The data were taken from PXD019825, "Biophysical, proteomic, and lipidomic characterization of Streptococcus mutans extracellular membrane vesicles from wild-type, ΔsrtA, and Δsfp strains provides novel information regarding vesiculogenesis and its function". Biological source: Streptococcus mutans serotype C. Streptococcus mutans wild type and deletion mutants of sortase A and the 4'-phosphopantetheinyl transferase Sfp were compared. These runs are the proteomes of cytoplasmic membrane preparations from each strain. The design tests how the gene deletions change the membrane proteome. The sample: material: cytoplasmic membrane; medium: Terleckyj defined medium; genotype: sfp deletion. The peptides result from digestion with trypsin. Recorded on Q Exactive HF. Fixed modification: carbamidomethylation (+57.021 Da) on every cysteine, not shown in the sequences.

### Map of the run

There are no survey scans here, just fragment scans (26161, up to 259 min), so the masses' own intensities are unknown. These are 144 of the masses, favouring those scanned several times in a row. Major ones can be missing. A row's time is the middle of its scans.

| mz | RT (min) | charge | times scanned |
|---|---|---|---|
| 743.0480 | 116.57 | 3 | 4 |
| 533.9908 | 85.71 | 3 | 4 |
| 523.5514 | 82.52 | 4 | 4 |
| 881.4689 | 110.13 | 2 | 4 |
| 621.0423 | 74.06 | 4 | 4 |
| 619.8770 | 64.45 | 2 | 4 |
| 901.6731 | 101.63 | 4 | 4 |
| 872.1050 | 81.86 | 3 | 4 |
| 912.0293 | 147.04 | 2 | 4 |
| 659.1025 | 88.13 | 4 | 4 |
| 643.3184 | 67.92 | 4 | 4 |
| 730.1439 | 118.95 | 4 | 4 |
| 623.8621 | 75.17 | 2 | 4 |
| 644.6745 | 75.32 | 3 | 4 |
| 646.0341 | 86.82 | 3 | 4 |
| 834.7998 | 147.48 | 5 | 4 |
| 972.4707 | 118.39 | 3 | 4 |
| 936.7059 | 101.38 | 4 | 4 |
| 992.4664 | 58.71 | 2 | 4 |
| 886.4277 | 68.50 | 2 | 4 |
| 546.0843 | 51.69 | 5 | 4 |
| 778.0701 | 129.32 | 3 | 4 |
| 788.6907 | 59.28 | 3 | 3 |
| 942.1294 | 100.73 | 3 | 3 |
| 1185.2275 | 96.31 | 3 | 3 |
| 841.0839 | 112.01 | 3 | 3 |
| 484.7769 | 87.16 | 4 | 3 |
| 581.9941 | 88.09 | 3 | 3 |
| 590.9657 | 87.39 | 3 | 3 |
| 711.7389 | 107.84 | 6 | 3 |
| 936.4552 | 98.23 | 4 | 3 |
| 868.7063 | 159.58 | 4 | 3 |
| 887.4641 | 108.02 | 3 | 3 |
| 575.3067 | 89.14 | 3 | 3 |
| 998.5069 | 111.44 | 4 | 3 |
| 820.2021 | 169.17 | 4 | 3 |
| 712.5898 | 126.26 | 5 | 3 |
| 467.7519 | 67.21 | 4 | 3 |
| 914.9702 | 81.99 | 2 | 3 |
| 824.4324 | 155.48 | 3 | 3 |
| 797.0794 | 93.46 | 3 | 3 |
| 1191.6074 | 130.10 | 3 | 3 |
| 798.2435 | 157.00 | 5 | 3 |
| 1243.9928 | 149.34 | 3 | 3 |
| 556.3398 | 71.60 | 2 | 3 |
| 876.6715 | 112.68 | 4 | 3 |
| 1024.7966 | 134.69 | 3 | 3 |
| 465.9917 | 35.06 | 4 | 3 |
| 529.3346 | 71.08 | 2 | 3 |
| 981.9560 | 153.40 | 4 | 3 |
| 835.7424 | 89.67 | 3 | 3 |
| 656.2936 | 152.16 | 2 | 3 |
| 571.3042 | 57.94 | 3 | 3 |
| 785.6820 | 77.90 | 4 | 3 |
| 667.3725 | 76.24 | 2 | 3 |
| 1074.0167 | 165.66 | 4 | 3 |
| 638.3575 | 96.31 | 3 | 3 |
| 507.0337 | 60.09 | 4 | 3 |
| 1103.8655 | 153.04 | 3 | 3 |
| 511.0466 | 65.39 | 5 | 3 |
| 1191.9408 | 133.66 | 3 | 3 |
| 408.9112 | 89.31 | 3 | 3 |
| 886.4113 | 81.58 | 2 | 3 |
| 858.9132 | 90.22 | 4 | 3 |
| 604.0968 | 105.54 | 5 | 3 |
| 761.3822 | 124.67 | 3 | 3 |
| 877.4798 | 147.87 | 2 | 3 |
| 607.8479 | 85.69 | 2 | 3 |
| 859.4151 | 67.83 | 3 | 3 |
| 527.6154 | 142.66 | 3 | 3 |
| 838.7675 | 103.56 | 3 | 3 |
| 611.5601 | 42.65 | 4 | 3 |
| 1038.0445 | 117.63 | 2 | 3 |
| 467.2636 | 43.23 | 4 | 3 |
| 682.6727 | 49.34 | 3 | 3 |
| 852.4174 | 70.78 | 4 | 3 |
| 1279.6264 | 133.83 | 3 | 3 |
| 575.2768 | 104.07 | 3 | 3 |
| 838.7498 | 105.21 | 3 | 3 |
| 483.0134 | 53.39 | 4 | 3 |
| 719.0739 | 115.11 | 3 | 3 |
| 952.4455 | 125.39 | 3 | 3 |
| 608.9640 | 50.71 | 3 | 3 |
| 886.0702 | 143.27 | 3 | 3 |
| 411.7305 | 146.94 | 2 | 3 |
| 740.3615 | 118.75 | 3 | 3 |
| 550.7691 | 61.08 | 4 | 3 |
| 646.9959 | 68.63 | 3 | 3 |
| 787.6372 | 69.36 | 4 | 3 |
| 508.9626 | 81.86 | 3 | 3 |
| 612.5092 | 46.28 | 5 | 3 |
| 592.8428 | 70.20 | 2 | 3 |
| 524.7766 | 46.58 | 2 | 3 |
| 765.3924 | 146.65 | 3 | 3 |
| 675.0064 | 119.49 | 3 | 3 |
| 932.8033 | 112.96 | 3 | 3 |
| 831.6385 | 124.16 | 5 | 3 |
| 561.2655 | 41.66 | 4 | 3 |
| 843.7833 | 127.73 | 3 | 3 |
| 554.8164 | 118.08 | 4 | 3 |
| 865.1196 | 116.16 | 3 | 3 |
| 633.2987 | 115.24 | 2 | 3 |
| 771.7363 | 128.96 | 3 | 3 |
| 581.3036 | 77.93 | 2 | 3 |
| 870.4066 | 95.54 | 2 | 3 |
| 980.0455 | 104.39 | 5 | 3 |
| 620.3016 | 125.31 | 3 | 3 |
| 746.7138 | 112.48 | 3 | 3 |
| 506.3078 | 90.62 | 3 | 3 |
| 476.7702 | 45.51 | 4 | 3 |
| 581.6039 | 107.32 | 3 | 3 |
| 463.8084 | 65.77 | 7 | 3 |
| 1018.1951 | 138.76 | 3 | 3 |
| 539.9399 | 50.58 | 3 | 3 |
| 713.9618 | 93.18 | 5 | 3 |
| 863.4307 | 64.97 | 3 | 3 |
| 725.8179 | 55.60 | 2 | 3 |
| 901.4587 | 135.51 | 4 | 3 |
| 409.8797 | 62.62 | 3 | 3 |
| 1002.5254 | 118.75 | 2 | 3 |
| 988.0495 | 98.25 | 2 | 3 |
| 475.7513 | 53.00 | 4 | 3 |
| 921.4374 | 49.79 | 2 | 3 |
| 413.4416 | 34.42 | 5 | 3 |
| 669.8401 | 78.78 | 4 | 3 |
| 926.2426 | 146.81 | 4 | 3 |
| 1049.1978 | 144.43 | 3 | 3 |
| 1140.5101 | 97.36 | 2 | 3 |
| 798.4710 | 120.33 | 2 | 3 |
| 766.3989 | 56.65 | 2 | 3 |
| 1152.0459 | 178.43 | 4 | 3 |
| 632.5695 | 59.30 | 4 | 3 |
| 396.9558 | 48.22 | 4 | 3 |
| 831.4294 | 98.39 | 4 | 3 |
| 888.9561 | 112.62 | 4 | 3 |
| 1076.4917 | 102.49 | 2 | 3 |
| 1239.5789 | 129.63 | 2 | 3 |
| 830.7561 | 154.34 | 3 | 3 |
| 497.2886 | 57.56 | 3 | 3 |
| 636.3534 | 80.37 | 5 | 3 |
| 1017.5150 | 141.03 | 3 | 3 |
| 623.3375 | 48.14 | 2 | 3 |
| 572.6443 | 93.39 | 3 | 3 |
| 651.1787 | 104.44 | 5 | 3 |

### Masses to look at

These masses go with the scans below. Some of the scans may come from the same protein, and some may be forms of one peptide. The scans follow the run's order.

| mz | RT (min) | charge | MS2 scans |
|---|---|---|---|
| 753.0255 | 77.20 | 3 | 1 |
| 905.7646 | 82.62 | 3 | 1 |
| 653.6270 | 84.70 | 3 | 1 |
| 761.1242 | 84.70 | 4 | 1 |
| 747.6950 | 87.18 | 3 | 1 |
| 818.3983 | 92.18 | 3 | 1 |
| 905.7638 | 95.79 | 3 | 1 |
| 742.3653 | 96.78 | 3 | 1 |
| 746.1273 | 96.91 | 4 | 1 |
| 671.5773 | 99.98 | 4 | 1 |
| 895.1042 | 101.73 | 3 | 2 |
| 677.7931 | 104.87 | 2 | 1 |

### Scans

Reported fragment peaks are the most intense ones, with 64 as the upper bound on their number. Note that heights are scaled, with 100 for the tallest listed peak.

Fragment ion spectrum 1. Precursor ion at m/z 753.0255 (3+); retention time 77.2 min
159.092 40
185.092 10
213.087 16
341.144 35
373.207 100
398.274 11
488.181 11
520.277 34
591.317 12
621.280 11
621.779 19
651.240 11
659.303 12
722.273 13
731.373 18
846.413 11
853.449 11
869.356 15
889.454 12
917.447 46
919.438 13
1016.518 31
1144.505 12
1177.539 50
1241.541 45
Best hit: GIKVM[Oxidation]ADWVPDQM[Oxidation]YAFPEK
Estimated confidence: good
Other possibilities: none found
From: Glucosyltransferase-I (gtfB, P08987)
Ions assigned: {"159.092": "imm W", "185.092": "int PD-CO", "213.087": "int PD", "341.144": "int PDQ", "373.207": "y3", "398.274": "b4", "488.181": "int PDQM[Oxidation]", "520.277": "y4", "591.317": "y5", "621.280": "y10^2", "651.240": "int PDQM[Oxidation]Y", "722.273": "int PDQM[Oxidation]YA", "731.373": "b7", "853.449": "b8-CH4SO", "889.454": "a8", "917.447": "b8", "1016.518": "b9", "1144.505": "y9", "1241.541": "y10"}

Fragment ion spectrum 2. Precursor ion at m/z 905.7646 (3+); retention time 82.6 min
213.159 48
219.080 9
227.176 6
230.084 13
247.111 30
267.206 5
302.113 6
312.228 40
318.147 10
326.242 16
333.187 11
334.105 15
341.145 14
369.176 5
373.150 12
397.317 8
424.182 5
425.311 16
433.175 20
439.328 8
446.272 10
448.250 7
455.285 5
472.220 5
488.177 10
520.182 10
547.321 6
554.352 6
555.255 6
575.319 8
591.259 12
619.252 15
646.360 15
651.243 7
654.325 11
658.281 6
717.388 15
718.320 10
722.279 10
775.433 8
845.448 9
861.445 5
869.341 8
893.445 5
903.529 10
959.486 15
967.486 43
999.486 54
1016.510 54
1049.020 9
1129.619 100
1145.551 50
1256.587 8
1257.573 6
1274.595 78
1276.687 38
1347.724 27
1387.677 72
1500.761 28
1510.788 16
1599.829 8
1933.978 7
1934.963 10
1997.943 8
Best hit: VM[Oxidation]ADWVPDQM[Oxidation]YAFPEKEVVTATR
Estimated confidence: firm
Other possibilities: none found
From: Glucosyltransferase-I (gtfB, P08987)
Ions assigned: {"247.111": "b2", "318.147": "b3", "334.105": "int M[Oxidation]AD", "341.145": "int PDQ", "369.176": "b4-CH4SO", "373.150": "int ADW", "433.175": "b4", "448.250": "y4", "472.220": "int ADWV", "488.177": "int PDQM[Oxidation]", "520.182": "int M[Oxidation]ADW", "547.321": "y5", "555.255": "b5-CH4SO", "591.259": "a5", "619.252": "b5", "651.243": "int PDQM[Oxidation]Y", "654.325": "b6-CH4SO", "718.320": "b6", "722.279": "int PDQM[Oxidation]YA", "775.433": "y7", "861.445": "y15-CH4SO^2", "893.445": "y15^2", "903.529": "y8", "967.486": "y17-CH4SO^2", "999.486": "y17^2", "1049.020": "y18^2", "1129.619": "y10", "1276.687": "y11", "1347.724": "y12", "1510.788": "y13", "1997.943": "y17"}
Further peaks fit a co-eluting peptide: VLVILEEGNQAAELSAR (2+, m/z 906.50): b2 213.159, b3 312.228, y3 333.187, b4 425.311, y4 446.272, y7 717.388, y8 845.448, y9 959.486, y10 1016.510, y11 1145.551, y12 1274.595, y13 1387.677, y14 1500.761, y15 1599.829

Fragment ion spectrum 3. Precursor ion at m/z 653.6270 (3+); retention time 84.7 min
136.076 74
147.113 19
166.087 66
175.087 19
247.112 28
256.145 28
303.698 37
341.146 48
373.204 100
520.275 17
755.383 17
Relative to scan 2, the neutral mass is about 756.41 Da lighter. Shared peaks include scan 2's b2. Moved by the same mass: scan 2's y8 to 147.113 (y1 here), y10 to 373.204 (y3 here), y11 to 520.275 (y4 here).
Best hit: VM[Oxidation]ADWVPDQM[Oxidation]YAFPEK
Estimated confidence: good
Other possibilities: none found
From: Glucosyltransferase-I (gtfB, P08987)
Ions assigned: {"136.076": "imm Y", "147.113": "y1", "247.112": "b2", "341.146": "int PDQ", "373.204": "y3", "520.275": "y4"}

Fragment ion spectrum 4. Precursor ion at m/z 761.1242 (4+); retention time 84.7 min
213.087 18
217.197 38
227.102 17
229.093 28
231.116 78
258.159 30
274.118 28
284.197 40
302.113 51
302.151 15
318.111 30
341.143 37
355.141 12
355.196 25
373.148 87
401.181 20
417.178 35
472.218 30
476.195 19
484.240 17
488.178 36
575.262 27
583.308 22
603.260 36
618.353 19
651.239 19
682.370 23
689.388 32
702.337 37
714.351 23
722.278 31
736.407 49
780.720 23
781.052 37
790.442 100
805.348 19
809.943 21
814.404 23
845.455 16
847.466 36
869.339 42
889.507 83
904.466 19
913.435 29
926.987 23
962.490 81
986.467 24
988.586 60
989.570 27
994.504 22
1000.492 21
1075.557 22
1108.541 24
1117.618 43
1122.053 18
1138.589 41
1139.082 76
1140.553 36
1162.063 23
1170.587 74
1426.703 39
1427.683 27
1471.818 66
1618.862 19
Best hit: VMADWVPDQM[Oxidation]YAFPEKEVVTATRVDK
Estimated confidence: firm
Other possibilities: none found
From: Glucosyltransferase-I (gtfB, P08987)
Ions assigned: {"213.087": "int PD", "227.102": "int PE", "231.116": "b2", "274.118": "int DW-CO", "302.113": "int DW", "302.151": "b3", "318.111": "int MAD", "341.143": "int PDQ", "355.196": "int PEK", "373.148": "int ADW", "401.181": "int DWV", "417.178": "b4", "472.218": "int ADWV", "484.240": "int PEKE", "488.178": "int PDQM[Oxidation]", "575.262": "a5", "583.308": "int PEKEV", "603.260": "b5", "618.353": "y5", "651.239": "int PDQM[Oxidation]Y", "682.370": "int PEKEVV", "689.388": "y6", "702.337": "b6", "722.278": "int PDQM[Oxidation]YA", "736.407": "y13^2", "780.720": "y20^3", "781.052": "y20^3 13C", "790.442": "y7", "809.943": "y14^2", "845.455": "y15^2", "889.507": "y8", "926.987": "y16^2", "988.586": "y9", "1000.492": "y17^2", "1117.618": "y10", "1122.053": "y19^2", "1162.063": "y20-NH3^2", "1170.587": "y20^2", "1471.818": "y13", "1618.862": "y14"}

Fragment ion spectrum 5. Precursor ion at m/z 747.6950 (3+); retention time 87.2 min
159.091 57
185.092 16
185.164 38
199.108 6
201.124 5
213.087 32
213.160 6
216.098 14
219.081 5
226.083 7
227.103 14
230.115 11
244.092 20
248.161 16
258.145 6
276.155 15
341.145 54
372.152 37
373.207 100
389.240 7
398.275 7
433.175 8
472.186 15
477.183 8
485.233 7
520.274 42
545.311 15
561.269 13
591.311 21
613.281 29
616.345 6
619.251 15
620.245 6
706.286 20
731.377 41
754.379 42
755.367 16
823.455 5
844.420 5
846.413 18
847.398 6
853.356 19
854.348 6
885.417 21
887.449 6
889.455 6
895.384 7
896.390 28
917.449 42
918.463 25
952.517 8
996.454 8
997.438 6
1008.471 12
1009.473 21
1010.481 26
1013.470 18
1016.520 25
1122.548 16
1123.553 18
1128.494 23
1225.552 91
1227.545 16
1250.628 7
Compared with scan 1, this peptide measures about 15.99 Da lighter. The peaks in common include that scan's b4, b7, b8, b9, y3, y4 and y5. Shifted by that mass, divided by the ion's charge: that scan's y9 to 1128.494, y10 to 1225.552, y10^2 to 613.281.
Best hit: GIKVM[Oxidation]ADWVPDQMYAFPEK
Estimated confidence: firm
Other possibilities: none found
From: Glucosyltransferase-I (gtfB, P08987)
Ions assigned: {"159.091": "imm W", "185.092": "int PD-CO", "199.108": "int PE-CO", "213.087": "int PD", "219.081": "int M[Oxidation]A", "227.103": "int PE", "258.145": "y2-H2O", "276.155": "y2", "341.145": "int PDQ", "373.207": "y3", "398.275": "b4", "433.175": "int VM[Oxidation]AD", "472.186": "int PDQM", "520.274": "y4", "545.311": "b5", "591.311": "y5", "613.281": "y10^2", "616.345": "b6", "706.286": "int PDQMYA", "731.377": "b7", "754.379": "y6", "885.417": "y7", "889.455": "a8", "917.449": "b8", "952.517": "b9-CH4SO", "996.454": "y8-NH3", "1013.470": "y8", "1016.520": "b9", "1128.494": "y9", "1225.552": "y10"}
Further peaks fit a co-eluting peptide: NEQLIDMMELEK (2+, m/z 746.86): b2 244.092, b3 372.152, y3 389.240, b4 485.233, y7 895.384, y8 1008.471

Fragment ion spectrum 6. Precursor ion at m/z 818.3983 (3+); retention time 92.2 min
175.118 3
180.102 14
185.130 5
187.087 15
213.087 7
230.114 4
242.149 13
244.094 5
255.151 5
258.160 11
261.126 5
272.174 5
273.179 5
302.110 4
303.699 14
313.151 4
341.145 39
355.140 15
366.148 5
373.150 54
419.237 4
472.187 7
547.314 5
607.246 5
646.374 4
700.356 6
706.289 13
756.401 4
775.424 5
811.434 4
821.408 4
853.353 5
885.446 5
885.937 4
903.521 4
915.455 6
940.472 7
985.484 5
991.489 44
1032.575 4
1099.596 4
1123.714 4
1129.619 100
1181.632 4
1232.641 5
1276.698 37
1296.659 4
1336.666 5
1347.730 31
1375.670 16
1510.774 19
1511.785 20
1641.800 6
Against scan 2, the neutral mass is about 262.10 Da lighter. Shared peaks include that scan's y5, y7, y8, y10, y11, y12 and y13.
Best hit: ADWVPDQMYAFPEKEVVTATR
Estimated confidence: firm
Other possibilities: none found
From: Glucosyltransferase-I (gtfB, P08987)
Ions assigned: {"175.118": "y1", "213.087": "int PD", "244.094": "int DQ", "258.160": "y2-H2O", "302.110": "int DW", "341.145": "int PDQ", "355.140": "b3-H2O", "366.148": "int MYA", "373.150": "b3", "472.187": "int PDQM", "547.314": "y5", "706.289": "int PDQMYA", "775.424": "y7", "821.408": "y14^2", "885.446": "y15^2", "903.521": "y8", "991.489": "y17^2", "1032.575": "y9", "1129.619": "y10", "1276.698": "y11", "1347.730": "y12", "1510.774": "y13", "1511.785": "y13 13C", "1641.800": "y14"}

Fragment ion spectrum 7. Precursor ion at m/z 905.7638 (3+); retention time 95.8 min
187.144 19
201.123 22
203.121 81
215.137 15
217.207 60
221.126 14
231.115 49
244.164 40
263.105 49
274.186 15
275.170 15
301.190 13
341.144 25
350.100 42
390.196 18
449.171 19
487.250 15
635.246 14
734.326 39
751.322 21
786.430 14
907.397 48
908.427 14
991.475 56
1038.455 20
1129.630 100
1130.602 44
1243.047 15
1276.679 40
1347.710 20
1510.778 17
Best hit: VM[Oxidation]ADW[Oxidation]VPDQMYAFPEKEVVTATR
Estimated confidence: tentative
Other possibilities: VM[Oxidation]ADWVPDQM[Oxidation]YAFPEKEVVTATR [speculative]
The doubt is over which residue is modified.
From: Glucosyltransferase-I (gtfB, P08987)
Ions assigned, assuming the first: {"341.144": "int PDQ", "635.246": "b5", "734.326": "b6", "991.475": "y17^2", "1129.630": "y10", "1276.679": "y11", "1347.710": "y12", "1510.778": "y13"}

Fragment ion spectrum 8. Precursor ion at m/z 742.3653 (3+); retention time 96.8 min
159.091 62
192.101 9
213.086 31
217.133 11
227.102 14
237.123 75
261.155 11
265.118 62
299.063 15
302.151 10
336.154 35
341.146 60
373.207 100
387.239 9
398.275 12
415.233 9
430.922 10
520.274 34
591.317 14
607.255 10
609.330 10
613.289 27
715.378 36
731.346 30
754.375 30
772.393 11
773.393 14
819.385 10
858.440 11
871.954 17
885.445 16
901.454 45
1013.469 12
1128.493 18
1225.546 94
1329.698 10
Relative to scan 5, this peptide measures about 15.99 Da lighter. The peaks in common include that scan's y3, y4, y5, y6, y8, y9, y10 and y10^2. Moved by the same mass: that scan's b7 to 715.378, b8 to 901.454.
Best hit: GIKVMADWVPDQMYAFPEK
Estimated confidence: firm
Other possibilities: none found
From: Glucosyltransferase-I (gtfB, P08987)
Ions assigned: {"159.091": "imm W", "213.086": "int PD", "227.102": "int PE", "302.151": "int VMA", "341.146": "int PDQ", "373.207": "y3", "398.275": "b4", "520.274": "y4", "591.317": "y5", "613.289": "y10^2", "715.378": "b7", "754.375": "y6", "901.454": "b8", "1013.469": "y8", "1128.493": "y9", "1225.546": "y10"}

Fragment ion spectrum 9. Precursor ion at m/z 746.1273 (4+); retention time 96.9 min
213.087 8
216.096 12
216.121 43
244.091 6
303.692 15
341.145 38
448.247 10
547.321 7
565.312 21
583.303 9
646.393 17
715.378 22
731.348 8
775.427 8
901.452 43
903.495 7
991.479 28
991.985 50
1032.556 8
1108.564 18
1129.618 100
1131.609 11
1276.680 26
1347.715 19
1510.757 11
Compared with scan 6, the neutral mass is about 528.31 Da heavier. The peaks in common include scan 6's y5, y7, y9, y10, y11, y12, y13 and y17^2. Shifted by that mass: scan 6's b3 to 901.452 (b8 here).
Best hit: GIKVMADWVPDQMYAFPEKEVVTATR
Estimated confidence: good
Other possibilities: none found
From: Glucosyltransferase-I (gtfB, P08987)
Ions assigned: {"213.087": "int PD", "216.096": "int DQ-CO", "244.091": "int DQ", "341.145": "int PDQ", "448.247": "y4", "547.321": "y5", "565.312": "y10^2", "583.303": "int PEKEV", "646.393": "y6", "715.378": "b7", "775.427": "y7", "901.452": "b8", "991.479": "y17^2", "991.985": "y17^2 13C", "1032.556": "y9", "1129.618": "y10", "1276.680": "y11", "1347.715": "y12", "1510.757": "y13"}

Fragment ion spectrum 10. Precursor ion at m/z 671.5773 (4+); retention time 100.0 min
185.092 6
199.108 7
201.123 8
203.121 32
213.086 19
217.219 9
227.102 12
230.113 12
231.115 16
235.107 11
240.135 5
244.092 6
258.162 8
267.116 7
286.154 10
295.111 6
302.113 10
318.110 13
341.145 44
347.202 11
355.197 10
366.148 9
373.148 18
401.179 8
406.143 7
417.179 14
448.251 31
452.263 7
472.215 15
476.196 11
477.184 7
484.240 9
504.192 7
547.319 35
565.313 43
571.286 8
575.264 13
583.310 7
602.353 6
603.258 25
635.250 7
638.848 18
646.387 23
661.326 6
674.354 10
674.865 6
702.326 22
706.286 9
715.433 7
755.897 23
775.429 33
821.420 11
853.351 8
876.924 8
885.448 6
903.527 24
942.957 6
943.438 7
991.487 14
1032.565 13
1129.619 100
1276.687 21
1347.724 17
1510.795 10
Relative to scan 2, the neutral mass is about 31.99 Da lighter. The peaks in common include scan 2's y4, y5, y7, y8, y10, y11, y12 and y13.
Best hit: VMADWVPDQMYAFPEKEVVTATR
Estimated confidence: firm
Other possibilities: none found
From: Glucosyltransferase-I (gtfB, P08987)
Ions assigned: {"185.092": "int PD-CO", "199.108": "int PE-CO", "201.123": "int VT", "203.121": "a2", "213.086": "int PD", "227.102": "int PE", "231.115": "b2", "235.107": "int YA", "244.092": "int DQ", "258.162": "int WV-CO", "267.116": "int MY-CO", "286.154": "int WV", "295.111": "int MY", "302.113": "int DW", "318.110": "int MAD", "341.145": "int PDQ", "347.202": "y3", "355.197": "int PEK", "366.148": "int MYA", "373.148": "int ADW", "401.179": "int DWV", "417.179": "b4", "448.251": "y4", "452.263": "y8^2", "472.215": "int ADWV", "484.240": "int PEKE", "504.192": "int MADW", "547.319": "y5", "565.313": "y10^2", "575.264": "a5", "583.310": "int PEKEV", "603.258": "b5", "635.250": "int PDQMY", "638.848": "y11^2", "646.387": "y6", "661.326": "y17^3", "702.326": "b6", "706.286": "int PDQMYA", "755.897": "y13^2", "775.429": "y7", "821.420": "y14^2", "885.448": "y15^2", "903.527": "y8", "942.957": "y16^2", "991.487": "y17^2", "1032.565": "y9", "1129.619": "y10", "1276.687": "y11", "1347.724": "y12", "1510.795": "y13"}

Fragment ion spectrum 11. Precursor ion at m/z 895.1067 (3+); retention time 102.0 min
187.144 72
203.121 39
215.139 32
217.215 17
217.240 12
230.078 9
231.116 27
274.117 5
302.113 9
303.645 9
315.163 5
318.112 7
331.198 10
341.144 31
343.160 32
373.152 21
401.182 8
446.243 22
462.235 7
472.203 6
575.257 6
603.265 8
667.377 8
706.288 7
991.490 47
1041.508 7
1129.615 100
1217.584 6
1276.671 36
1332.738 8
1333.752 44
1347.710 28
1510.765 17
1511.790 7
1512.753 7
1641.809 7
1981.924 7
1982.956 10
The same neutral mass as scan 10, in a different charge state, but 2 min later. Shared peaks include that scan's b2, b5, y10, y11, y12, y13 and y17^2.
Best hit: VMADWVPDQMYAFPEKEVVTATR
Estimated confidence: good
Other possibilities: none found
From: Glucosyltransferase-I (gtfB, P08987)
Ions assigned: {"203.121": "a2", "231.116": "b2", "274.117": "int DW-CO", "302.113": "int DW", "341.144": "int PDQ", "575.257": "a5", "603.265": "b5", "991.490": "y17^2", "1129.615": "y10", "1276.671": "y11", "1347.710": "y12", "1510.765": "y13", "1641.809": "y14", "1981.924": "y17"}

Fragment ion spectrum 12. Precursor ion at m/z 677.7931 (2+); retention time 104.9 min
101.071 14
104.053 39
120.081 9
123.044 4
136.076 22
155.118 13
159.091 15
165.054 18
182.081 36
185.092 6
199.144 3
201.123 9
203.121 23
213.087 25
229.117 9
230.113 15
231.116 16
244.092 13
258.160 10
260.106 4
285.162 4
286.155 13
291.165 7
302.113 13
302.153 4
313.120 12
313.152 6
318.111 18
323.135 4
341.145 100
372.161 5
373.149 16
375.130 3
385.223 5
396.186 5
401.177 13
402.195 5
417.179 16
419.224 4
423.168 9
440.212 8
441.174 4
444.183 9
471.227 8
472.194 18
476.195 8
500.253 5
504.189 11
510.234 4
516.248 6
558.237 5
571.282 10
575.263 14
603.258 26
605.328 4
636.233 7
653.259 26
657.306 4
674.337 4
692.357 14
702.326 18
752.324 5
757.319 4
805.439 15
Against scan 10, this peptide measures about 1328.71 Da lighter. Recurring here: scan 10's b2, b4, b5 and b6. Shifted by that mass: scan 10's y13 to 182.081 (y1 here).
Best hit: VMADWVPDQMY
Estimated confidence: firm
Other possibilities: none found
From: Glucosyltransferase-I (gtfB, P08987) (or a close relative)
Ions assigned: {"101.071": "imm Q", "104.053": "imm M", "136.076": "imm Y", "159.091": "imm W", "182.081": "y1", "203.121": "a2", "231.116": "b2", "302.153": "b3", "313.120": "y2", "318.111": "int MAD", "341.145": "int PDQ", "373.149": "int ADW", "375.130": "int DQM", "401.177": "int DWV", "417.179": "b4", "423.168": "y3-H2O", "440.212": "int VPDQ", "504.189": "int MADW", "575.263": "a5", "603.258": "b5", "636.233": "y5-NH3", "653.259": "y5", "702.326": "b6", "752.324": "y6"}

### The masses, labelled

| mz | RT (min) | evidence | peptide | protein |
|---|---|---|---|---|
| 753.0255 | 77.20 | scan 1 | GIKVM[Oxidation]ADWVPDQM[Oxidation]YAFPEK | gtfB |
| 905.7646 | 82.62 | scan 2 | VM[Oxidation]ADWVPDQM[Oxidation]YAFPEKEVVTATR | gtfB |
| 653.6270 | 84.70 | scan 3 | VM[Oxidation]ADWVPDQM[Oxidation]YAFPEK | gtfB |
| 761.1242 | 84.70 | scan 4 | VMADWVPDQM[Oxidation]YAFPEKEVVTATRVDK | gtfB |
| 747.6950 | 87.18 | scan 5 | GIKVM[Oxidation]ADWVPDQMYAFPEK | gtfB |
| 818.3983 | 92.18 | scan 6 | ADWVPDQMYAFPEKEVVTATR | gtfB |
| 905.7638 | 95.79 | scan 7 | VM[Oxidation]ADW[Oxidation]VPDQMYAFPEKEVVTATR (site uncertain) | gtfB |
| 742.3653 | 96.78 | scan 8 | GIKVMADWVPDQMYAFPEK | gtfB |
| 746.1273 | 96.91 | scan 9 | GIKVMADWVPDQMYAFPEKEVVTATR | gtfB |
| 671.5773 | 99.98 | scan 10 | VMADWVPDQMYAFPEKEVVTATR | gtfB |
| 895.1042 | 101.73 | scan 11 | VMADWVPDQMYAFPEKEVVTATR | gtfB |
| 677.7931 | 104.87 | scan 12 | VMADWVPDQMY | gtfB (or a close relative) |

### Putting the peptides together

- Scans 1, 2, 3, 4, 5, 6, 7, 8, 9, 10, 11 and 12: 7 peptides of Glucosyltransferase-I (gtfB, P08987). These scans cover residues 923-951 of its 1476 residues. 1 of the peptides could also come from a close relative.